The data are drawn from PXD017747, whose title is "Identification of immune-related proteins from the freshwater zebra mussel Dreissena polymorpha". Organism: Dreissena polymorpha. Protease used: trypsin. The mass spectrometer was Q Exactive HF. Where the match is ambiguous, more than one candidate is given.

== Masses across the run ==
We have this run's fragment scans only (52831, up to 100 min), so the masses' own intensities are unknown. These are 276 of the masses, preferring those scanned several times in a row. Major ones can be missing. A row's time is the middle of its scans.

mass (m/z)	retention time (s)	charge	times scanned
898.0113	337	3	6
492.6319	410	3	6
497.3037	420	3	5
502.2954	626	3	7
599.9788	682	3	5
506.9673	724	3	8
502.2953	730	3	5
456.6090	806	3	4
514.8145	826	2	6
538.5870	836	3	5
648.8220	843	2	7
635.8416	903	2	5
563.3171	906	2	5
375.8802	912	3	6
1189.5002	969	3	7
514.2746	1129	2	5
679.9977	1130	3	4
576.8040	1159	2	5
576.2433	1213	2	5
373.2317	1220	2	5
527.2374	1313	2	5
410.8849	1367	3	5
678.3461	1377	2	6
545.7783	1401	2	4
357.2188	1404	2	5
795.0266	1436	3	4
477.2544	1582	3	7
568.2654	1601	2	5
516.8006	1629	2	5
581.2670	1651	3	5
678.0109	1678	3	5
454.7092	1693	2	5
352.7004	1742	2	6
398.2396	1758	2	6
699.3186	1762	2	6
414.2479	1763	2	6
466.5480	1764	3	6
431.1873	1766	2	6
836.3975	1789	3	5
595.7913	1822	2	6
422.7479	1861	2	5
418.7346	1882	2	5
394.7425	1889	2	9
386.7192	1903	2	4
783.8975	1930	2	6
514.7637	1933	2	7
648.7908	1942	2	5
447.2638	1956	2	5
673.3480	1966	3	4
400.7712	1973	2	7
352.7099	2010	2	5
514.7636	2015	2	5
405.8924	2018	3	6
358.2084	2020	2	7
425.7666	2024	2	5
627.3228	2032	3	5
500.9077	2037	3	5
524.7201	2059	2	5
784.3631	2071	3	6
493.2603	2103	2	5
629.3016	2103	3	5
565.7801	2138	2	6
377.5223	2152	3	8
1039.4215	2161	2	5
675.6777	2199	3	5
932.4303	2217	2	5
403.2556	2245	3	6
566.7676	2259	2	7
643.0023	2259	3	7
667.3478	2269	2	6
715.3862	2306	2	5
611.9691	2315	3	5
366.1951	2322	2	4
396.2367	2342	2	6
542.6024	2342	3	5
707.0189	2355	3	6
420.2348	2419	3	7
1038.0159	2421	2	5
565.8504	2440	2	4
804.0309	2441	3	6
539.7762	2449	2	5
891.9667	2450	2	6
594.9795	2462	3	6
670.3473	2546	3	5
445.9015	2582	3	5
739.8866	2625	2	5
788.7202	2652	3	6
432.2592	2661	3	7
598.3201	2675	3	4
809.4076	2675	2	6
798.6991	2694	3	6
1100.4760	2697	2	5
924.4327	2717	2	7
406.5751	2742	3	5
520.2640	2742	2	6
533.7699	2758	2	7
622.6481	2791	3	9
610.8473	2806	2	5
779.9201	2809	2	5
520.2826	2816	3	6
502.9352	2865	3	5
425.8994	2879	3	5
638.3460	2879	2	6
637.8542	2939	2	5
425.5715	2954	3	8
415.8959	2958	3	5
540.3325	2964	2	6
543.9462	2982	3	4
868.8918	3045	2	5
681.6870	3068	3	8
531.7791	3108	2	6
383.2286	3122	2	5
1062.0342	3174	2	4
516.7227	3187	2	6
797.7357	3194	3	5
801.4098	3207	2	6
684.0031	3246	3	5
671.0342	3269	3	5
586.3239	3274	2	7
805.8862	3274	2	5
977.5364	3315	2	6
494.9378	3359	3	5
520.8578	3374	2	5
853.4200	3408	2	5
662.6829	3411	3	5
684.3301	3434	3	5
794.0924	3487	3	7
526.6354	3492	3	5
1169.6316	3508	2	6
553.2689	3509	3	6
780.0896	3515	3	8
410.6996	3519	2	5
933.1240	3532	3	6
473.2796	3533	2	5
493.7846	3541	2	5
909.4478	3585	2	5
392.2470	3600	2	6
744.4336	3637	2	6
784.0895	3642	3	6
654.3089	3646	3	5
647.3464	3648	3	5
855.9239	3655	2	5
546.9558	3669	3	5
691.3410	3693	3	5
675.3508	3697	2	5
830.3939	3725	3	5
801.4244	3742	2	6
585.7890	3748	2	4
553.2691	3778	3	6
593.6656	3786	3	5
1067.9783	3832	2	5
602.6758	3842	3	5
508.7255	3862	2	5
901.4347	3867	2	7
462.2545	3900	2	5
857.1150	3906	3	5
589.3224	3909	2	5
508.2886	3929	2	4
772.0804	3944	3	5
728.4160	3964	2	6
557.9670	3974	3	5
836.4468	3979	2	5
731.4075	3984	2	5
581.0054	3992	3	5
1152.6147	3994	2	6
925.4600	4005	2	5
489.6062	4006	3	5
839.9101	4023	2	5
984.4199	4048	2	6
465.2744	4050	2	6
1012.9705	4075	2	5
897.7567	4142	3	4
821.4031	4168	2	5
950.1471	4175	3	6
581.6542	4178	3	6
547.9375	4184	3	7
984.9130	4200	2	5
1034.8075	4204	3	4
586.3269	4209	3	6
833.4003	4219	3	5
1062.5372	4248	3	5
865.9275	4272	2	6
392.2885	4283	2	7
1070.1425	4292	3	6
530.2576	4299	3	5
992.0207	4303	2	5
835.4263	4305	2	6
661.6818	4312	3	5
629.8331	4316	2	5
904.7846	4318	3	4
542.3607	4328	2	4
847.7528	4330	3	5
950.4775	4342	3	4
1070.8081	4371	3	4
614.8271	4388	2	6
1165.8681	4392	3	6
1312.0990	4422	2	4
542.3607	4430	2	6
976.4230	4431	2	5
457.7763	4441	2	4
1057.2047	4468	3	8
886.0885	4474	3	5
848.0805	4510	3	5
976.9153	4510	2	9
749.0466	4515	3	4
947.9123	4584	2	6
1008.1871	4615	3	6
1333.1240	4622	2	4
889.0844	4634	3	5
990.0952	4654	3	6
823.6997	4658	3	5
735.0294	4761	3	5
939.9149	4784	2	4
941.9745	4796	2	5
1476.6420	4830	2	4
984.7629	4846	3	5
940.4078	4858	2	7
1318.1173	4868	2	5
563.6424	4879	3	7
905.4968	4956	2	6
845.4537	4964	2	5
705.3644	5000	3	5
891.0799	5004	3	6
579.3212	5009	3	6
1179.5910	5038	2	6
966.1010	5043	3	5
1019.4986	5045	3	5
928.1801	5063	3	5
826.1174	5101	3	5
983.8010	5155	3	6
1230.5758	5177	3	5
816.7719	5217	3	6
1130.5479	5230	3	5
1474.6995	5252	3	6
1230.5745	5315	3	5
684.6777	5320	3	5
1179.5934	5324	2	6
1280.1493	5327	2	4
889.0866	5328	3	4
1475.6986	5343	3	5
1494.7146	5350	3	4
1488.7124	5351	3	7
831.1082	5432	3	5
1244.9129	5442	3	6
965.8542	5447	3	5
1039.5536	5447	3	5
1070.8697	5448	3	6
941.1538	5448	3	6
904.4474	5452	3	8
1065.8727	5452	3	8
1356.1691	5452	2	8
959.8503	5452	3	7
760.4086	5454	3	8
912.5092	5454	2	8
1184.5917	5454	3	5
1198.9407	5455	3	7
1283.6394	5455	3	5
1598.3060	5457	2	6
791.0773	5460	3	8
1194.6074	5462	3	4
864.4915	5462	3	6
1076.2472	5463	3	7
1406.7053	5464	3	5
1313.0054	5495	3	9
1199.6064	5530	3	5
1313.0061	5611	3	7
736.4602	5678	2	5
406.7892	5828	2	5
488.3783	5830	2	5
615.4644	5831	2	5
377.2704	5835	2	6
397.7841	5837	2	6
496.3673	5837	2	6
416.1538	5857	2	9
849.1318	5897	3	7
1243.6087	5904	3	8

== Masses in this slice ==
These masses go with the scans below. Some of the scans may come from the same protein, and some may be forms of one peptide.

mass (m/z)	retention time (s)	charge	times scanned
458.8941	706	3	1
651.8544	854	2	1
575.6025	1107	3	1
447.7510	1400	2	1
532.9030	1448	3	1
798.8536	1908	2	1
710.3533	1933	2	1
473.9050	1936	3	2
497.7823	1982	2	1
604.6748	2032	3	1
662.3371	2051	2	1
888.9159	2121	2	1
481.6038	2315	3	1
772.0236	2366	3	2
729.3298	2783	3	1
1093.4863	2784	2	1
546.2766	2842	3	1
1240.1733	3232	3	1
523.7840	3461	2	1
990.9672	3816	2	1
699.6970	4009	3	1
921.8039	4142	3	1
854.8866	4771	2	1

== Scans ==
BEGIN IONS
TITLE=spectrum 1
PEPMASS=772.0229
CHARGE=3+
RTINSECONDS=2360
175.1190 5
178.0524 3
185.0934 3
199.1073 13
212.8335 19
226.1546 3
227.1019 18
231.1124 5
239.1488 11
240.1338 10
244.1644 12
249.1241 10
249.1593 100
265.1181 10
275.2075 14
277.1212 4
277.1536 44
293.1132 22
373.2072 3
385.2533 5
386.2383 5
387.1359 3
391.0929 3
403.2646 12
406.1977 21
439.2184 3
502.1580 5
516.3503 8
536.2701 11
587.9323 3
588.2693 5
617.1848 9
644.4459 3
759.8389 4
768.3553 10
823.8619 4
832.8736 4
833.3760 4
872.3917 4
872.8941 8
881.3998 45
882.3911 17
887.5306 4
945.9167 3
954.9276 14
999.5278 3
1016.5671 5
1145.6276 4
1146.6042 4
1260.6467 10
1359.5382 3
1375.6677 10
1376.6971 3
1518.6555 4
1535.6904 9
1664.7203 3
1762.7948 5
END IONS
Peaks accounted for: [(199.11, "int PE-CO"), (227.10, "int PE"), (249.16, "a2"), (265.12, "int YE-CO"), (275.21, "y2"), (277.15, "b2"), (293.11, "int YE"), (385.25, "y3-H2O"), (386.24, "y3-NH3"), (387.14, "int PEC[Carbamidomethyl]"), (391.09, "int C[Carbamidomethyl]DD"), (403.26, "y3"), (406.20, "b3"), (502.16, "int PEC[Carbamidomethyl]D"), (516.35, "y4"), (617.18, "int PEC[Carbamidomethyl]DD"), (644.45, "y5"), (759.84, "y12-NH3^2"), (768.36, "y12^2"), (823.86, "y13-H2O^2"), (832.87, "y13^2"), (833.38, "y13^2+i"), (872.39, "y14-H2O^2"), (872.89, "y14-NH3^2"), (881.40, "y14^2"), (887.53, "y7"), (945.92, "y15-H2O^2"), (954.93, "y15^2"), (1016.57, "y8"), (1145.63, "y9"), (1260.65, "y10"), (1375.67, "y11"), (1518.66, "y12-NH3"), (1535.69, "y12"), (1664.72, "y13")]
Best hit: IYEFPEC[Carbamidomethyl]DDEEENKIQKK (0.99)
From: Septin-7 (DPMN_193082, A0A9D3Y618)

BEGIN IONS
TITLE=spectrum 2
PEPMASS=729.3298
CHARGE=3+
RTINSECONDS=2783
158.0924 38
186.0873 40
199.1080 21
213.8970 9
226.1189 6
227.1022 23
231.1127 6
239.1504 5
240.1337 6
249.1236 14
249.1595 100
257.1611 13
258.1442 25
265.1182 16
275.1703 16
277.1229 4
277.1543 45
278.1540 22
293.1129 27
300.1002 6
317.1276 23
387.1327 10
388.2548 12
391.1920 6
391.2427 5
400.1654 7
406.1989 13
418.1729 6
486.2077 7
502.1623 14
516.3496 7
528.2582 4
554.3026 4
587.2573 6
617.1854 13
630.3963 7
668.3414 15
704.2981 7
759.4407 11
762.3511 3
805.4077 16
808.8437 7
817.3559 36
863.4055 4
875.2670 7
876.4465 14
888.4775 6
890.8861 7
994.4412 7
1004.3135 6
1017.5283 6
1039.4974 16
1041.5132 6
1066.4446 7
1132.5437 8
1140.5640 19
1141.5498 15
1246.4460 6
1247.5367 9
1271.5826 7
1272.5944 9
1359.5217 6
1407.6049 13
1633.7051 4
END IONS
Relative to scan 1, this peptide measures about 128.08 Da lighter. The peaks in common include scan 1's b2 and b3. Moved by the same mass: scan 1's y7 to 759.44 (y6 here), y8 to 888.48 (y7 here), y9 to 1017.53 (y8 here), y10 to 1132.54 (y9 here), y12 to 1407.60 (y11 here).
Peaks accounted for: [(249.16, "a2"), (257.16, "y2-H2O"), (258.14, "y2-NH3"), (275.17, "y2"), (277.15, "b2"), (387.13, "int PEC[Carbamidomethyl]"), (388.25, "y3"), (406.20, "b3"), (502.16, "int PEC[Carbamidomethyl]D"), (516.35, "y4"), (617.19, "int PEC[Carbamidomethyl]DD"), (630.40, "y5"), (704.30, "y11^2"), (759.44, "y6"), (808.84, "y13-NH3^2"), (817.36, "y13^2"), (888.48, "y7"), (890.89, "y14^2"), (1017.53, "y8"), (1132.54, "y9"), (1407.60, "y11"), (1633.71, "y13")]
Best hit: IYEFPEC[Carbamidomethyl]DDEEENKIQK (0.90)
From: Septin-7 (DPMN_193082, A0A9D3Y618)
Further peaks fit a co-eluting peptide: NAMTYAHNYLMK, charge 2, m/z 728.84; its peaks: b2 186.09, y2 278.15, b3 317.13, b4 418.17, y4 554.30, y5 668.34, y8 1039.50, b9 1066.44, y10 1271.58

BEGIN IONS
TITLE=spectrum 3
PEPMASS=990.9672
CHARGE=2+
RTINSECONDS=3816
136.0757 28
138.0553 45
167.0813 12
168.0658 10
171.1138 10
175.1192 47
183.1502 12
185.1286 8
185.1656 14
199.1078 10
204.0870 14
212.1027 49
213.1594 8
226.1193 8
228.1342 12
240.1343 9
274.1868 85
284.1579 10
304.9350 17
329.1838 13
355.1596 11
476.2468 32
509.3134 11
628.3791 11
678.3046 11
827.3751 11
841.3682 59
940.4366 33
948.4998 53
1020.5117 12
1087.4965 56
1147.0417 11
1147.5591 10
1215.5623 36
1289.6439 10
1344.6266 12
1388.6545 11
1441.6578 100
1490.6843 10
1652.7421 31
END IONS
Peaks accounted for: [(136.08, "Imm-Y"), (171.11, "b2"), (175.12, "y1"), (199.11, "int TP"), (212.10, "int PN"), (228.13, "b3"), (274.19, "y2"), (329.18, "b4"), (355.16, "int PEQ"), (476.25, "y4"), (678.30, "y6"), (841.37, "y7"), (940.44, "y8"), (1087.50, "y9"), (1215.56, "y10"), (1441.66, "y12"), (1652.74, "y14")]
Best hit: IGGTPNPEQFVYSDSDVR (0.99)
From: Integrin alpha-2 domain-containing protein (DPMN_194591, A0A9D3Y583)

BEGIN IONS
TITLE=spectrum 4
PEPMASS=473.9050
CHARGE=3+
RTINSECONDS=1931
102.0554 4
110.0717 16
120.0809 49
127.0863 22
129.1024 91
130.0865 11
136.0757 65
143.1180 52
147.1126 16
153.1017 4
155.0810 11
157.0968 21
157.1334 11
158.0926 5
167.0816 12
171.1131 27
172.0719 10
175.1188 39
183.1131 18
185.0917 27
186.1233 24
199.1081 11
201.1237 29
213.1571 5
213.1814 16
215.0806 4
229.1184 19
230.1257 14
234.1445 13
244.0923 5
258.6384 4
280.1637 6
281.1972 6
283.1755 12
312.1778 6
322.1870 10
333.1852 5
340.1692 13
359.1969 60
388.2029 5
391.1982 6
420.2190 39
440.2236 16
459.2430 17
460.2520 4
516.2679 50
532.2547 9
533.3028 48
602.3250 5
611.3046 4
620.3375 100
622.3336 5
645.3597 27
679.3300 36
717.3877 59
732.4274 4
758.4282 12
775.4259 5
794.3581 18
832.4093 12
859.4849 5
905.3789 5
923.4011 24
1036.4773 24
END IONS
Peaks accounted for: [(102.06, "Imm-E"), (110.07, "Imm-H"), (120.08, "Imm-F"), (136.08, "Imm-Y"), (171.11, "a2"), (199.11, "b2"), (230.13, "y3^2"), (258.64, "y4^2"), (283.18, "int PGK"), (322.19, "y2"), (340.17, "y5^2"), (440.22, "y11^3"), (459.24, "y3"), (516.27, "y4"), (611.30, "y10^2"), (679.33, "y5"), (794.36, "y6"), (923.40, "y7"), (1036.48, "y8")]
Best hit: TPGKLEDYGHRF (0.99)
From: NADH dehydrogenase [ubiquinone] 1 alpha subcomplex subunit 7 (DPMN_073903, A0A9D4BMT2)

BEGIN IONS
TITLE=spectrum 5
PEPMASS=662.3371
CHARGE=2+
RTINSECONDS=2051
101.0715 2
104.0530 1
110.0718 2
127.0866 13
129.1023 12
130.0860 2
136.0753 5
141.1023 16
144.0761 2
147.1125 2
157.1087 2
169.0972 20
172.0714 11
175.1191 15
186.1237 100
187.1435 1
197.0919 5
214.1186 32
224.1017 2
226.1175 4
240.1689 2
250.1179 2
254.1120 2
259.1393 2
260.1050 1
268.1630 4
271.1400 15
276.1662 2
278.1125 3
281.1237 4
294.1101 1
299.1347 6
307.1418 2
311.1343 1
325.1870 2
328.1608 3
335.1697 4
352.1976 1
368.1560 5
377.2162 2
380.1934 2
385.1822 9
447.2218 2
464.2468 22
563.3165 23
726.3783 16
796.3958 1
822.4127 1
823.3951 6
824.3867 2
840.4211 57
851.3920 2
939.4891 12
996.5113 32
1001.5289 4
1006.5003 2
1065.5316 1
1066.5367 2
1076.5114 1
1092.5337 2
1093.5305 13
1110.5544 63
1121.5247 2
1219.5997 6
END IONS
Peaks accounted for: [(136.08, "Imm-Y"), (144.08, "int NG-CO"), (157.11, "y1-H2O"), (172.07, "int NG"), (175.12, "y1"), (186.12, "a2"), (197.09, "b2-NH3"), (214.12, "b2"), (250.12, "int NY-CO"), (259.14, "y2-NH3"), (271.14, "int VNG"), (276.17, "y2"), (278.11, "int NY"), (311.13, "b3-NH3"), (328.16, "b3"), (368.16, "b4-NH3"), (377.22, "y3"), (385.18, "b4"), (447.22, "y4-NH3"), (464.25, "y4"), (563.32, "y5"), (726.38, "y6"), (822.41, "y7-H2O"), (823.40, "y7-NH3"), (840.42, "y7"), (939.49, "y8"), (996.51, "y9"), (1092.53, "y10-H2O"), (1093.53, "y10-NH3"), (1110.55, "y10")]
Best hit: NVNGVNYVSTTR (0.99)
From: cathepsin X (DPMN_097718, A0A9D4LAR8)

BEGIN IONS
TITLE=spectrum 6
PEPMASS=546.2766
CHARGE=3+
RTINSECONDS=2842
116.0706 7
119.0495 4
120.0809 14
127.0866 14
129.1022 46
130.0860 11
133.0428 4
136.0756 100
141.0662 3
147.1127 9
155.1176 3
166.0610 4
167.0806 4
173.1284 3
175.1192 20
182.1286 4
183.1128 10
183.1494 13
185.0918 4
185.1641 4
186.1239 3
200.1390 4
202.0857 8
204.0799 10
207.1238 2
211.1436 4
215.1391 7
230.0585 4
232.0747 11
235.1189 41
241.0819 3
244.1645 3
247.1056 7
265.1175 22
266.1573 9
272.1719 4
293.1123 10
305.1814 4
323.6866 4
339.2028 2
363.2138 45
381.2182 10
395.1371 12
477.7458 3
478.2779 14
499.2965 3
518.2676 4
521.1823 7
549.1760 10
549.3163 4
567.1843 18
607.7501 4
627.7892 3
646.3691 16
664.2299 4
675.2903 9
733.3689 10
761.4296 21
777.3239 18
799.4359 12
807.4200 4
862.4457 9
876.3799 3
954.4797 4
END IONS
Peaks accounted for: [(116.07, "y1"), (133.04, "a1"), (136.08, "Imm-Y"), (204.08, "a2"), (232.07, "b2"), (244.16, "y2"), (323.69, "y6-H2O^2"), (363.21, "y3-H2O"), (381.22, "y3"), (395.14, "b3"), (478.28, "y4"), (518.27, "int PSVPH"), (549.18, "b5-H2O"), (567.18, "b5"), (646.37, "y6-H2O"), (664.23, "b6"), (761.43, "y7"), (777.32, "b7"), (876.38, "b8")]
Best hit: C[Carbamidomethyl]AYGDPIVPSVPHKP (0.99)
From: cathepsin X (DPMN_097718, A0A9D4LAR8)

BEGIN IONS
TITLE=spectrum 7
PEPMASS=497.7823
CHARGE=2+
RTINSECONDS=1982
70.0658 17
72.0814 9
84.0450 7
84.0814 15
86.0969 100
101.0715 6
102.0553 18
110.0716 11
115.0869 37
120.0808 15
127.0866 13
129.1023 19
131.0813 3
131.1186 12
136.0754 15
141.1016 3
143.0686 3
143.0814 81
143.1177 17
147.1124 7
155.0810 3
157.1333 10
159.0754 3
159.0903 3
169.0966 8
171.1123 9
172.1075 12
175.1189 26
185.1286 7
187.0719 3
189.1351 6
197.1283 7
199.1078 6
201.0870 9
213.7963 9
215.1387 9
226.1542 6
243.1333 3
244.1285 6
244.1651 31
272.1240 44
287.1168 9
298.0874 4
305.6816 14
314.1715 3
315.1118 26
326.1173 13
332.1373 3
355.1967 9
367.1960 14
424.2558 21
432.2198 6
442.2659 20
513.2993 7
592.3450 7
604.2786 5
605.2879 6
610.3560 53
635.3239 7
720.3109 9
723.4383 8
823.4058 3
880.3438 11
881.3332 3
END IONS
Peaks accounted for: [(70.07, "Imm-P"), (84.05, "Imm-E-H2O"), (84.08, "Imm-K-NH3"), (86.10, "Imm-L/I"), (102.06, "Imm-E"), (115.09, "a2"), (129.10, "y1-H2O"), (141.10, "int PA-CO"), (143.08, "b2"), (147.11, "y1"), (169.10, "int PA"), (171.11, "int PT-CO"), (199.11, "int PT"), (201.09, "int AE"), (215.14, "int EL-CO"), (226.15, "y2-H2O"), (243.13, "int EL"), (244.13, "a3"), (244.17, "y2"), (272.12, "b3"), (305.68, "y6^2"), (314.17, "int AEL"), (367.20, "b4-H2O"), (424.26, "y4-H2O"), (442.27, "y4"), (513.30, "y5"), (592.35, "y6-H2O"), (610.36, "y6"), (723.44, "y7")]
Best hit: AAELPAPTPK (0.99)
From: Septin-7 (DPMN_193082, A0A9D3Y618)

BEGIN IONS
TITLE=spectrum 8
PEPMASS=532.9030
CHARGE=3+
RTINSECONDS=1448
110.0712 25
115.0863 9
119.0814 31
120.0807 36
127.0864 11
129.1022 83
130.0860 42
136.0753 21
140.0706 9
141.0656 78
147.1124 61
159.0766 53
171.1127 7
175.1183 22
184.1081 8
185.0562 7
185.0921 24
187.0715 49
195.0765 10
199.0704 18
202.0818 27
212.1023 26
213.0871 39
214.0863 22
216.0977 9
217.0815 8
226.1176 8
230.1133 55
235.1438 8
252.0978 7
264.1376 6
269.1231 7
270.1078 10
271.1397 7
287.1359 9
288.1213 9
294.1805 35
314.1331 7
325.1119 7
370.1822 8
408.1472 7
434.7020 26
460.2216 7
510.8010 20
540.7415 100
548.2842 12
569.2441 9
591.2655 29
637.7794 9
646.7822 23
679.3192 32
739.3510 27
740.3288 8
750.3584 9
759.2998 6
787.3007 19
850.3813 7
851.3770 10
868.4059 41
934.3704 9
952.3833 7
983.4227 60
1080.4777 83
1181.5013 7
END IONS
Peaks accounted for: [(120.08, "Imm-F"), (129.10, "y1-H2O"), (130.09, "y1-NH3"), (147.11, "y1"), (159.08, "a2"), (185.09, "int PD-CO"), (187.07, "b2"), (199.07, "int DT-H2O"), (212.10, "int TQ-H2O"), (213.09, "int PD"), (217.08, "int DT"), (230.11, "int TQ"), (270.11, "b3-H2O"), (288.12, "b3"), (294.18, "y2"), (314.13, "int TPD"), (370.18, "y5^2"), (434.70, "y6^2"), (540.74, "y8^2"), (591.27, "y9^2"), (646.78, "y10-NH3^2"), (739.35, "y5"), (787.30, "int PDEC[Carbamidomethyl]RE"), (850.38, "y6-H2O"), (851.38, "y6-NH3"), (983.42, "y7"), (1080.48, "y8")]
Best hit: ADTQTPDEC[Carbamidomethyl]REFK (0.99)
From: Septin-7 (DPMN_193082, A0A9D3Y618)

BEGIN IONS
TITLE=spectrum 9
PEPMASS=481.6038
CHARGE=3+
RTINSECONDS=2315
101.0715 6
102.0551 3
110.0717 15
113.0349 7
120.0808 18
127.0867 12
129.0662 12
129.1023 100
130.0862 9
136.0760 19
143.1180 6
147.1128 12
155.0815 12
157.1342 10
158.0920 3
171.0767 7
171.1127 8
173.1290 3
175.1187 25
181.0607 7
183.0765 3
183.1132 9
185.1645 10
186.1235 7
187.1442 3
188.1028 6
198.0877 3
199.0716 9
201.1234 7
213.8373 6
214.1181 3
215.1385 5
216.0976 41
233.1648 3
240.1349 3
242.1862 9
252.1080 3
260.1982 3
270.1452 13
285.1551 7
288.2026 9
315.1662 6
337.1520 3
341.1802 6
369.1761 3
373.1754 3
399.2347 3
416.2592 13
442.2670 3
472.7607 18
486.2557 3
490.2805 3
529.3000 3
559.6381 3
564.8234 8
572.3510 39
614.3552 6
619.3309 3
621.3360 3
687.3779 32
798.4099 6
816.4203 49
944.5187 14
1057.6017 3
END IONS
Peaks accounted for: [(101.07, "Imm-Q"), (102.06, "Imm-E"), (143.12, "int VA-CO"), (158.09, "y1-NH3"), (171.11, "int VA"), (175.12, "y1"), (186.12, "int NV-CO"), (188.10, "a2"), (198.09, "b2-H2O"), (199.07, "b2-NH3"), (214.12, "int NV"), (216.10, "b2"), (242.19, "int LK"), (285.16, "int NVA"), (288.20, "y2"), (315.17, "b3"), (369.18, "b4-NH3"), (399.23, "y3-NH3"), (416.26, "y3"), (442.27, "int ALKE"), (472.76, "y8^2"), (486.26, "int LKEN[Deamidated]"), (529.30, "y9^2"), (564.82, "y10^2"), (572.35, "y5"), (614.36, "y11^2"), (687.38, "y6"), (798.41, "y7-H2O"), (816.42, "y7"), (944.52, "y8"), (1057.60, "y9")]
Best hit: TNVALKEN[Deamidated]GVQLR (0.99)
From: Septin-7 (DPMN_193082, A0A9D3Y618)

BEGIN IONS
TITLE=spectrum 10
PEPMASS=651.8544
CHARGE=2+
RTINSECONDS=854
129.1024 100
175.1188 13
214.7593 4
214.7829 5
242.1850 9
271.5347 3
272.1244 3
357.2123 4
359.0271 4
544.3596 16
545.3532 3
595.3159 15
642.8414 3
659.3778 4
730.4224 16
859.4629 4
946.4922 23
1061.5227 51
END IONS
Peaks accounted for: [(175.12, "y1"), (242.19, "b2"), (357.21, "b3"), (544.36, "y4"), (595.32, "y10^2"), (642.84, "precursor-H2O^2"), (659.38, "y5"), (730.42, "y6"), (859.46, "y7"), (946.49, "y8"), (1061.52, "y9")]
Best hit: LKDSEADLQKR (0.99)
From: Septin-7 (DPMN_193082, A0A9D3Y618)

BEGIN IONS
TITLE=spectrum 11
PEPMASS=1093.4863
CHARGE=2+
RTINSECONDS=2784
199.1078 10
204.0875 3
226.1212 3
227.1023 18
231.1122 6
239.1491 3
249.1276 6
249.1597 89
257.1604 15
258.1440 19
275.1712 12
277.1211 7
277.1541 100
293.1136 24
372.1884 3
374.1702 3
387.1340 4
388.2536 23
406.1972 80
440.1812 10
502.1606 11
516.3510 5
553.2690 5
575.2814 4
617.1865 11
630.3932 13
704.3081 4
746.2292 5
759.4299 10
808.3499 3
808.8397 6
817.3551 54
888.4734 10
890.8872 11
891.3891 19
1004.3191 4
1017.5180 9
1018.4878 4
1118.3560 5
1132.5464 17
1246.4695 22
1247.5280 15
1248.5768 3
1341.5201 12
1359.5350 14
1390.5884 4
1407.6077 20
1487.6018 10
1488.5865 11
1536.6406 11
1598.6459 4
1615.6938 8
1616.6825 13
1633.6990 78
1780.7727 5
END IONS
Same neutral mass as scan 2, in a different charge state and at about the same time. Shared peaks include scan 2's y7, y8, y9, y11, y11^2, y13, y13^2 and y14^2.
Peaks accounted for: [(199.11, "int PE-CO"), (227.10, "int PE"), (249.16, "a2"), (257.16, "y2-H2O"), (258.14, "y2-NH3"), (275.17, "y2"), (277.15, "b2"), (293.11, "int YE"), (372.19, "int ENK"), (374.17, "int EFP"), (387.13, "int PEC[Carbamidomethyl]"), (388.25, "y3"), (406.20, "b3"), (440.18, "int YEF"), (502.16, "int PEC[Carbamidomethyl]D"), (516.35, "y4"), (553.27, "b4"), (617.19, "int PEC[Carbamidomethyl]DD"), (630.39, "y5"), (704.31, "y11^2"), (746.23, "int PEC[Carbamidomethyl]DDE"), (759.43, "y6"), (808.35, "y13-H2O^2"), (808.84, "y13-NH3^2"), (817.36, "y13^2"), (888.47, "y7"), (890.89, "y14^2"), (891.39, "y14^2+i"), (1017.52, "y8"), (1132.55, "y9"), (1390.59, "y11-NH3"), (1407.61, "y11"), (1536.64, "y12"), (1615.69, "y13-H2O"), (1616.68, "y13-NH3"), (1633.70, "y13"), (1780.77, "y14")]
Best hit: IYEFPEC[Carbamidomethyl]DDEEENKIQK (0.99)
From: Septin-7 (DPMN_193082, A0A9D3Y618)

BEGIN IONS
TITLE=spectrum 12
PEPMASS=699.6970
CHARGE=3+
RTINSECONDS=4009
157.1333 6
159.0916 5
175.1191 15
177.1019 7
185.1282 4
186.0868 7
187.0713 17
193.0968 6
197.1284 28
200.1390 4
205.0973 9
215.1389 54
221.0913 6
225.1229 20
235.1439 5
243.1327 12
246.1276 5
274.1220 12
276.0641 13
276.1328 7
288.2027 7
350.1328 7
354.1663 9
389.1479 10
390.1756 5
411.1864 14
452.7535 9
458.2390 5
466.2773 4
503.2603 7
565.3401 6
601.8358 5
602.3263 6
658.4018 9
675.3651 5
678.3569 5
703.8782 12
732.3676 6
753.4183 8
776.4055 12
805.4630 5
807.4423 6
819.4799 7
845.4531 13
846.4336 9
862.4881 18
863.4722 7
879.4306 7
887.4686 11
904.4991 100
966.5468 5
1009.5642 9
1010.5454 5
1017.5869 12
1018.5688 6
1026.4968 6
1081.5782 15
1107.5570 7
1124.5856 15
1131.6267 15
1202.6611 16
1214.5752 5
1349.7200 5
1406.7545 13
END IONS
Peaks accounted for: [(177.10, "int GF-CO"), (186.09, "int AN"), (187.07, "int EG"), (193.10, "int GY-CO"), (205.10, "int GF"), (215.14, "a2"), (221.09, "int GY"), (225.12, "b2-H2O"), (243.13, "b2"), (276.13, "int GFA"), (350.13, "int EGY"), (354.17, "b3-H2O"), (390.18, "int GFAN"), (411.19, "b4-H2O"), (452.75, "y7^2"), (466.28, "y3"), (565.34, "y4"), (601.84, "y10^2"), (675.37, "y11^2"), (703.88, "y12^2"), (753.42, "y13^2"), (807.44, "y6"), (863.47, "y15^2"), (887.47, "y7-NH3"), (904.50, "y7"), (1017.59, "y8"), (1131.63, "y9"), (1202.66, "y10"), (1349.72, "y11"), (1406.75, "y12")]
Best hit: ELEGYVGFANLPNQVYRK (0.99)
From: Septin-7 (DPMN_193082, A0A9D3Y618)

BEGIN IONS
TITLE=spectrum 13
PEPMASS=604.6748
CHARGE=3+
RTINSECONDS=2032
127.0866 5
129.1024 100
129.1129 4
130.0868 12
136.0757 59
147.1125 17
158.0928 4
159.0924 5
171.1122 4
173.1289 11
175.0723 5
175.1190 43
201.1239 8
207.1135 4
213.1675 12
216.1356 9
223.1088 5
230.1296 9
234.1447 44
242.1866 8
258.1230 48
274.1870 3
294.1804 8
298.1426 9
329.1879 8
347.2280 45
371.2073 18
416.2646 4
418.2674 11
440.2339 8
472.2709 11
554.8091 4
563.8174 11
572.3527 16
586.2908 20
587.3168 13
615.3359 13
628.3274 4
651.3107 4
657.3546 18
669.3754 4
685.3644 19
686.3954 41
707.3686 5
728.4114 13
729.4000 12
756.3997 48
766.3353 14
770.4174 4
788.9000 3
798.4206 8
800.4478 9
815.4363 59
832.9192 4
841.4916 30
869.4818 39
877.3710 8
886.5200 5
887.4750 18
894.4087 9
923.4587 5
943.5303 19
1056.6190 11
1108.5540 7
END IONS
Compared with scan 9, the neutral mass is about 369.21 Da heavier. Recurring here: that scan's y1, y3 and y5.
Peaks accounted for: [(129.11, "Imm-R"), (158.09, "y1-NH3"), (175.12, "y1"), (371.21, "b3"), (416.26, "y3"), (472.27, "y8^2"), (554.81, "b10-H2O^2"), (563.82, "b10^2"), (572.35, "y5"), (586.29, "b5"), (669.38, "y6-NH3"), (685.36, "b6"), (686.40, "y6"), (728.41, "a7"), (756.40, "b7"), (798.42, "y7-NH3"), (815.44, "y7"), (841.49, "a8"), (869.48, "b8"), (943.53, "y8"), (1056.62, "y9")]
Best hit: VDRTNVALKENGVQLR (0.99)
From: Septin-7 (DPMN_193082, A0A9D3Y618)

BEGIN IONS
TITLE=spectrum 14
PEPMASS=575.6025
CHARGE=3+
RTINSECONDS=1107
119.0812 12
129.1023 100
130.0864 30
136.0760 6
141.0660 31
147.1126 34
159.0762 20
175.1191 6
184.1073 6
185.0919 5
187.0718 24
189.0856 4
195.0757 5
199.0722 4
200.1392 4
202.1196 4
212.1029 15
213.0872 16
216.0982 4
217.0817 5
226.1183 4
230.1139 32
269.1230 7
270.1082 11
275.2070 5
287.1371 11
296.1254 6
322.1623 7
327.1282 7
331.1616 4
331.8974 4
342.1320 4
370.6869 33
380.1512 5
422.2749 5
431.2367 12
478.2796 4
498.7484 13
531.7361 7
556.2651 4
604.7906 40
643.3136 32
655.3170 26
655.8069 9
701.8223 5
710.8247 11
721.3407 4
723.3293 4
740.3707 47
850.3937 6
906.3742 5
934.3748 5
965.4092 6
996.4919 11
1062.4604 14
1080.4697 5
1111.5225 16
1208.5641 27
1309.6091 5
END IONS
Compared with scan 8, this peptide measures about 128.10 Da heavier. Shared peaks include scan 8's b2 and y1. Moved by the same mass, divided by the ion's charge: scan 8's y2 to 422.27 (y3 here), y6^2 to 498.75 (y7^2 here), y7 to 1111.52 (y8 here), y8 to 1208.56 (y9 here), y8^2 to 604.79 (y9^2 here).
Peaks accounted for: [(129.10, "y1-H2O"), (130.09, "y1-NH3"), (147.11, "y1"), (159.08, "a2"), (187.07, "b2"), (270.11, "b3-H2O"), (275.21, "y2"), (331.16, "int TQT"), (342.13, "int PDE"), (422.27, "y3"), (498.75, "y7^2"), (556.27, "y8^2"), (604.79, "y9^2"), (655.32, "y10^2"), (710.82, "y11-NH3^2"), (996.49, "y7"), (1111.52, "y8"), (1208.56, "y9"), (1309.61, "y10")]
Best hit: ADTQTPDEC[Carbamidomethyl]REFKK (0.99)
From: Septin-7 (DPMN_193082, A0A9D3Y618)

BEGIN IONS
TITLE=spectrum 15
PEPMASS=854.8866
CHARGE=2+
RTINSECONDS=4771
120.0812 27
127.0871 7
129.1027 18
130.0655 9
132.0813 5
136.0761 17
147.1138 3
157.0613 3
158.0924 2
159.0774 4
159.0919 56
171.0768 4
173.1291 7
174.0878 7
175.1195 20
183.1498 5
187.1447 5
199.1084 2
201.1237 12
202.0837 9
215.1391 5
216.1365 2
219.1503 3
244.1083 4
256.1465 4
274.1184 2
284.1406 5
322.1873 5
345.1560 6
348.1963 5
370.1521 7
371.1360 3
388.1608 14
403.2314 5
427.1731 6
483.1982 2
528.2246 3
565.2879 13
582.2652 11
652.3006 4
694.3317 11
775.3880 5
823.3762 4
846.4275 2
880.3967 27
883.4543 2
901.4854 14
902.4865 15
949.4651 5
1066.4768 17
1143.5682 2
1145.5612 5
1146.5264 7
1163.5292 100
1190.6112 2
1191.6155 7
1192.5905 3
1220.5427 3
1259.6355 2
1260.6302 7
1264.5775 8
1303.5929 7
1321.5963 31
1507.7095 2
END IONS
Peaks accounted for: [(120.08, "Imm-F"), (158.09, "y1-NH3"), (159.08, "int GT"), (159.09, "Imm-W"), (174.09, "a2"), (175.12, "y1"), (199.11, "int TP"), (202.08, "b2"), (244.11, "int WG"), (256.15, "int PW-CO"), (274.12, "int SW"), (284.14, "int PW"), (322.19, "y2"), (345.16, "int WGT"), (370.15, "b3-H2O"), (371.14, "b3-NH3"), (388.16, "b3"), (427.17, "b4-H2O"), (528.22, "b5-H2O"), (565.29, "y4"), (582.27, "y9^2"), (652.30, "y11-H2O^2"), (694.33, "y5"), (823.38, "y6"), (880.40, "y7"), (1066.48, "y8"), (1163.53, "y9"), (1264.58, "y10"), (1303.59, "y11-H2O"), (1321.60, "y11")]
Best hit: NSWGTPWGEEGWFR (0.90)
From: cathepsin X (DPMN_097718, A0A9D4LAR8)

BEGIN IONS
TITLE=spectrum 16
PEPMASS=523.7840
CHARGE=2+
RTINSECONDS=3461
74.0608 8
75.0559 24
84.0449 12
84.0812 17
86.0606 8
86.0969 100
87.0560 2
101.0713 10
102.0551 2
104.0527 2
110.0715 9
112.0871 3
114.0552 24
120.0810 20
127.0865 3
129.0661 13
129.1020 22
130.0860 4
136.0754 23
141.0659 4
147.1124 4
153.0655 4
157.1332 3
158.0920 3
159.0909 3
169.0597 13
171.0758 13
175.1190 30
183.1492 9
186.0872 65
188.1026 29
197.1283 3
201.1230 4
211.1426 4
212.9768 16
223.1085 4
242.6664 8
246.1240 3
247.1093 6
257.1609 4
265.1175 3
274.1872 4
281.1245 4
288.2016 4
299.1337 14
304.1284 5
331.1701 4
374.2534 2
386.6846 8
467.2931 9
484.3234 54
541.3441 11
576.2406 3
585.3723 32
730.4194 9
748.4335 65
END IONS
Peaks accounted for: [(74.06, "Imm-T"), (84.04, "Imm-Q-NH3"), (86.06, "a1"), (86.10, "Imm-L/I"), (101.07, "Imm-Q"), (112.09, "Imm-R-NH3"), (114.06, "b1"), (136.08, "Imm-Y"), (153.07, "b2-H2O"), (158.09, "y1-NH3"), (171.08, "b2"), (175.12, "y1"), (183.15, "int PI-CO"), (186.09, "int GQ"), (211.14, "int PI"), (242.67, "y4^2"), (247.11, "int YT-H2O"), (257.16, "y2-NH3"), (265.12, "int YT"), (274.19, "y2"), (281.12, "b3-H2O"), (299.13, "b3"), (467.29, "y4-NH3"), (484.32, "y4"), (585.37, "y5"), (730.42, "y6-H2O"), (748.43, "y6")]
Best hit: [Acetyl]-AGQYTPIVR (0.99)
From: NADH dehydrogenase [ubiquinone] 1 alpha subcomplex subunit 7 (DPMN_073903, A0A9D4BMT2)

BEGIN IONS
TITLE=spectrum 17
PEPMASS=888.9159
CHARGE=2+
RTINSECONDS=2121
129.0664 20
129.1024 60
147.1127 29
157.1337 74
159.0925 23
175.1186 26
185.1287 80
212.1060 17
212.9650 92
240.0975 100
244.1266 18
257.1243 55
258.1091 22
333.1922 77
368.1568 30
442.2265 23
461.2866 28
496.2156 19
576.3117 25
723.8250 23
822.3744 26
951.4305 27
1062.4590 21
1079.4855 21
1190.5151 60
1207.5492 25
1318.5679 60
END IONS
Peaks accounted for: [(129.10, "y1-H2O"), (147.11, "y1"), (157.13, "a2"), (159.09, "Imm-W"), (185.13, "b2"), (240.10, "int EQ-H2O"), (257.12, "int QQ"), (258.11, "int EQ"), (333.19, "y2"), (442.23, "b4"), (461.29, "y3"), (576.31, "y4"), (723.83, "y11-NH3^2"), (822.37, "y6"), (951.43, "y7"), (1062.46, "y8-NH3"), (1079.49, "y8"), (1190.52, "y9-NH3"), (1207.55, "y9"), (1318.57, "y10-NH3")]
Best hit: ALEQQQQEMDDKWK (0.99)
From: Septin-7 (DPMN_193082, A0A9D3Y618)

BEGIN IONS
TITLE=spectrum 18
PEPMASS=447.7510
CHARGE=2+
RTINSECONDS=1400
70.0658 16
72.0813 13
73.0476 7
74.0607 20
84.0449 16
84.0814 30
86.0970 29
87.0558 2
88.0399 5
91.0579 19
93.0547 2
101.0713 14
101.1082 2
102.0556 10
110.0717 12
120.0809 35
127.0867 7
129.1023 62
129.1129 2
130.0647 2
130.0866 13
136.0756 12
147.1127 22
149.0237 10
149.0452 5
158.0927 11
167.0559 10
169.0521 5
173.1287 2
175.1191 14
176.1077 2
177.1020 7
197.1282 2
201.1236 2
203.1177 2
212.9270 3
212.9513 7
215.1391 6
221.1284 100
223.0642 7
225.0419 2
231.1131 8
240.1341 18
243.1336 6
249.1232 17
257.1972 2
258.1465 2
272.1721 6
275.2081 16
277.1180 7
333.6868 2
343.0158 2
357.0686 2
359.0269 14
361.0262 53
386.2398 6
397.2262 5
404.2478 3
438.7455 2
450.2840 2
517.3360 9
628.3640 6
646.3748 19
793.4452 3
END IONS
Peaks accounted for: [(74.06, "a1"), (84.04, "Imm-E-H2O"), (84.08, "Imm-K-NH3"), (86.10, "Imm-L/I"), (101.11, "Imm-K"), (102.06, "Imm-E"), (120.08, "Imm-F"), (129.10, "y1-H2O"), (130.09, "y1-NH3"), (147.11, "y1"), (215.14, "int EL-CO"), (221.13, "a2"), (231.11, "b2-H2O"), (240.13, "int EK-H2O"), (243.13, "int EL"), (249.12, "b2"), (257.20, "y2-H2O"), (258.15, "int EK"), (275.21, "y2"), (277.12, "int FE"), (386.24, "y3-H2O"), (397.23, "y6^2"), (404.25, "y3"), (438.75, "precursor-H2O^2"), (517.34, "y4"), (628.36, "y5-H2O"), (646.37, "y5"), (793.45, "y6")]
Best hit: TFELEKK (0.99)
From: Septin-7 (DPMN_193082, A0A9D3Y618)

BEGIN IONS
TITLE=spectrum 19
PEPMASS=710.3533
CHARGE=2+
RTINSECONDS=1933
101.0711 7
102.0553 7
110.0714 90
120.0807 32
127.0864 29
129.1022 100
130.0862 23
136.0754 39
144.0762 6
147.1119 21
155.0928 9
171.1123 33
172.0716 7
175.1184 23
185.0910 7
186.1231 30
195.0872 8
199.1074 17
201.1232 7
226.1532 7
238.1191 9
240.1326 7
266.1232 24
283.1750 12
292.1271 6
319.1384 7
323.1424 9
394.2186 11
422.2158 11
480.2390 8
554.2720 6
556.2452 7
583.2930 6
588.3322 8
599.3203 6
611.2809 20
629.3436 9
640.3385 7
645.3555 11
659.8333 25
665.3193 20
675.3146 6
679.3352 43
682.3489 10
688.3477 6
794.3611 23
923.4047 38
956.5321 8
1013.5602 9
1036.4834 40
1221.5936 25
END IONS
The same neutral mass as scan 4, in a different charge state and at about the same time. Recurring here: that scan's b2, y5, y6, y7 and y8.
Peaks accounted for: [(102.06, "Imm-E"), (110.07, "Imm-H"), (120.08, "Imm-F"), (136.08, "Imm-Y"), (171.11, "a2"), (186.12, "int GK"), (195.09, "int GH"), (199.11, "b2"), (238.12, "b3-H2O"), (283.18, "int PGK"), (659.83, "y11^2"), (679.34, "y5"), (794.36, "y6"), (923.40, "y7"), (1036.48, "y8"), (1221.59, "y10")]
Best hit: TPGKLEDYGHRF (0.99)
From: NADH dehydrogenase [ubiquinone] 1 alpha subcomplex subunit 7 (DPMN_073903, A0A9D4BMT2)

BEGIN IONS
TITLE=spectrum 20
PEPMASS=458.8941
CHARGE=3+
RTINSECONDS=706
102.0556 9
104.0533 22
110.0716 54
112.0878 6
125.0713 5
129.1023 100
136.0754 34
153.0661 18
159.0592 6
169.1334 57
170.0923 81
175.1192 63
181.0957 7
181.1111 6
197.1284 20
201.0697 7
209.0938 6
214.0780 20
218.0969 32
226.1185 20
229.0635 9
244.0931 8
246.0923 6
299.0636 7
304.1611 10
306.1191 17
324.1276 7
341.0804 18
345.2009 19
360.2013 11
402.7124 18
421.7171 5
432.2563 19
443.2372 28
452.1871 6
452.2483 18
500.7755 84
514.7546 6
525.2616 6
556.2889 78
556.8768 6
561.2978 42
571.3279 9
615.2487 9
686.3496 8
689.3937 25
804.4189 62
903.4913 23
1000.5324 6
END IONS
Peaks accounted for: [(102.06, "Imm-E"), (104.05, "Imm-M"), (112.09, "Imm-R-NH3"), (169.13, "int PV-CO"), (175.12, "y1"), (197.13, "int PV"), (218.10, "a2"), (229.06, "b2-NH3"), (246.09, "b2"), (304.16, "y2"), (345.20, "y5^2"), (402.71, "y6^2"), (432.26, "y3"), (443.24, "y7-H2O^2"), (452.25, "y7^2"), (500.78, "y8^2"), (556.29, "y9-H2O^2"), (561.30, "y4"), (689.39, "y5"), (804.42, "y6"), (903.49, "y7"), (1000.53, "y8")]
Best hit: NMEPVDKEKER (0.99)
From: Septin-7 (DPMN_193082, A0A9D3Y618)

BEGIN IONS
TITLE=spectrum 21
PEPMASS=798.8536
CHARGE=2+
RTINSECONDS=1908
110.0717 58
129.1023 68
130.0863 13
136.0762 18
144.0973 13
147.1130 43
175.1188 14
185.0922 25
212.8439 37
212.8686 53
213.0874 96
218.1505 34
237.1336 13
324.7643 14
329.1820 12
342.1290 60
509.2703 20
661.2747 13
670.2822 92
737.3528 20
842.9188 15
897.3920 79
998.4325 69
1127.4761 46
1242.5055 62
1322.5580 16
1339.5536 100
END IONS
Peaks accounted for: [(129.10, "y1-H2O"), (130.09, "y1-NH3"), (136.08, "Imm-Y"), (147.11, "y1"), (185.09, "int PD-CO"), (213.09, "int PD"), (218.15, "y2"), (329.18, "y3-NH3"), (342.13, "int PDE"), (509.27, "y4"), (661.27, "y11-H2O^2"), (670.28, "y11^2"), (737.35, "y6"), (897.39, "y7"), (998.43, "y8"), (1127.48, "y9"), (1242.51, "y10"), (1339.55, "y11")]
Best hit: SGIPDETC[Carbamidomethyl]NNYQAK (0.99)
From: cathepsin X (DPMN_097718, A0A9D4LAR8)

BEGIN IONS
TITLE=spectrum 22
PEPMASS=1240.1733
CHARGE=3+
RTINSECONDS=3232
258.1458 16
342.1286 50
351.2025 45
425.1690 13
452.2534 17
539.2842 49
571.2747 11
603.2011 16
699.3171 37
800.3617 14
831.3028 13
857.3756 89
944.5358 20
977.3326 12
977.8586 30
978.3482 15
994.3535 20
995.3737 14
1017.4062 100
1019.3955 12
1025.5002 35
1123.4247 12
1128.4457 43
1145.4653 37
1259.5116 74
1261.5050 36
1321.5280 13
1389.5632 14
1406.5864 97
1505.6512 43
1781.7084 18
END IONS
Peaks accounted for: [(258.15, "b3"), (342.13, "int PDE"), (351.20, "y3"), (452.25, "y4"), (539.28, "y5"), (699.32, "y6"), (800.36, "y7"), (857.38, "y8"), (1017.41, "y9"), (1128.45, "y10-NH3"), (1145.47, "y10"), (1259.51, "y11"), (1389.56, "y12-NH3"), (1406.59, "y12"), (1505.65, "y13")]
Best hit: SGIPDETC[Carbamidomethyl]NNYQAKDQDC[Carbamidomethyl]DVFNQC[Carbamidomethyl]GTC[Carbamidomethyl]STFGK selected as M+2 (0.75) / SGIPDETC[Carbamidomethyl]N[Deamidated]NYQAKDQDC[Carbamidomethyl]DVFNQC[Carbamidomethyl]GTC[Carbamidomethyl]STFGK selected as M+1 (0.05)
From: cathepsin X (DPMN_097718, A0A9D4LAR8), if the peptide is right

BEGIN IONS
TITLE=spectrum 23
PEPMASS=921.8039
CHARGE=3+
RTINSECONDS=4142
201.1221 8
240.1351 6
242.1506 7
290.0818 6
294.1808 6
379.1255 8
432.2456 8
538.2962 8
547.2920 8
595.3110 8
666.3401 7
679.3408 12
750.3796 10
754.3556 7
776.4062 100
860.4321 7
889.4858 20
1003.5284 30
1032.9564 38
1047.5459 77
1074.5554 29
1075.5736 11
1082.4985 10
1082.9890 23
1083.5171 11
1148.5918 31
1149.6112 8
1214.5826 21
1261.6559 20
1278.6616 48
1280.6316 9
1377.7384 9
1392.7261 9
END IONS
Peaks accounted for: [(679.34, "y5"), (776.41, "y6"), (889.49, "y7"), (1003.53, "y8"), (1074.56, "y9"), (1261.66, "y11-NH3"), (1278.66, "y11"), (1377.74, "y12")]
Best hit: KYGDTTKELEGYVGFANLPNQVYR selected as M+1 (0.90)
From: Septin-7 (DPMN_193082, A0A9D3Y618)

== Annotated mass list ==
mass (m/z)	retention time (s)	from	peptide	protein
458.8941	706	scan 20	NMEPVDKEKER	Septin-7 (A0A9D3Y618)
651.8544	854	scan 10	LKDSEADLQKR	Septin-7 (A0A9D3Y618)
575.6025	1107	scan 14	ADTQTPDEC[Carbamidomethyl]REFKK	Septin-7 (A0A9D3Y618)
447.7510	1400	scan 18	TFELEKK	Septin-7 (A0A9D3Y618)
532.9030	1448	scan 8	ADTQTPDEC[Carbamidomethyl]REFK	Septin-7 (A0A9D3Y618)
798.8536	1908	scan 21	SGIPDETC[Carbamidomethyl]NNYQAK	cathepsin X (A0A9D4LAR8)
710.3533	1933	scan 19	TPGKLEDYGHRF	NADH dehydrogenase [ubiquinone] 1 alpha subcomplex subunit 7 (A0A9D4BMT2)
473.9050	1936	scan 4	TPGKLEDYGHRF	NADH dehydrogenase [ubiquinone] 1 alpha subcomplex subunit 7 (A0A9D4BMT2)
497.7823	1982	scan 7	AAELPAPTPK	Septin-7 (A0A9D3Y618)
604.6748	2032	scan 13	VDRTNVALKENGVQLR	Septin-7 (A0A9D3Y618)
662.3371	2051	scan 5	NVNGVNYVSTTR	cathepsin X (A0A9D4LAR8)
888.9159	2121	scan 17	ALEQQQQEMDDKWK	Septin-7 (A0A9D3Y618)
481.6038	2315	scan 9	TNVALKEN[Deamidated]GVQLR	Septin-7 (A0A9D3Y618)
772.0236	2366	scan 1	IYEFPEC[Carbamidomethyl]DDEEENKIQKK	Septin-7 (A0A9D3Y618)
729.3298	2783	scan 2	IYEFPEC[Carbamidomethyl]DDEEENKIQK	Septin-7 (A0A9D3Y618)
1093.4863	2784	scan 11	IYEFPEC[Carbamidomethyl]DDEEENKIQK	Septin-7 (A0A9D3Y618)
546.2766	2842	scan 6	C[Carbamidomethyl]AYGDPIVPSVPHKP	cathepsin X (A0A9D4LAR8)
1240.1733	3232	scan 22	SGIPDETC[Carbamidomethyl]NNYQAKDQDC[Carbamidomethyl]DVFNQC[Carbamidomethyl]GTC[Carbamidomethyl]STFGK selected as M+2 (uncertain)	cathepsin X (A0A9D4LAR8), if the peptide is right
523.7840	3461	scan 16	[Acetyl]-AGQYTPIVR	NADH dehydrogenase [ubiquinone] 1 alpha subcomplex subunit 7 (A0A9D4BMT2)
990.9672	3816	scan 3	IGGTPNPEQFVYSDSDVR	Integrin alpha-2 domain-containing protein (A0A9D3Y583)
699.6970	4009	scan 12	ELEGYVGFANLPNQVYRK	Septin-7 (A0A9D3Y618)
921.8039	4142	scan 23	KYGDTTKELEGYVGFANLPNQVYR selected as M+1	Septin-7 (A0A9D3Y618)
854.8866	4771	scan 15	NSWGTPWGEEGWFR	cathepsin X (A0A9D4LAR8)

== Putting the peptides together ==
- Scans 1, 2, 7, 8, 9, 10, 11, 12, 13, 14, 17, 18, 20 and 23: 13 peptides of Septin-7 (DPMN_193082, A0A9D3Y618). These scans cover residues 34-43, 68-78, 81-105, 155-170, 258-271, 284-301, 431-441 and 448-468 of its 495 residues.
- Scans 4, 16 and 19: 2 peptides of NADH dehydrogenase [ubiquinone] 1 alpha subcomplex subunit 7 (DPMN_073903, A0A9D4BMT2). These scans cover residues 2-10 and 93-104 of its 104 residues.
- Scans 5, 6, 15 and 21: 4 peptides of cathepsin X (DPMN_097718, A0A9D4LAR8). These scans cover residues 76-87, 153-166, 268-281 and 303-317 of its 317 residues. Scan 22 may belong here too.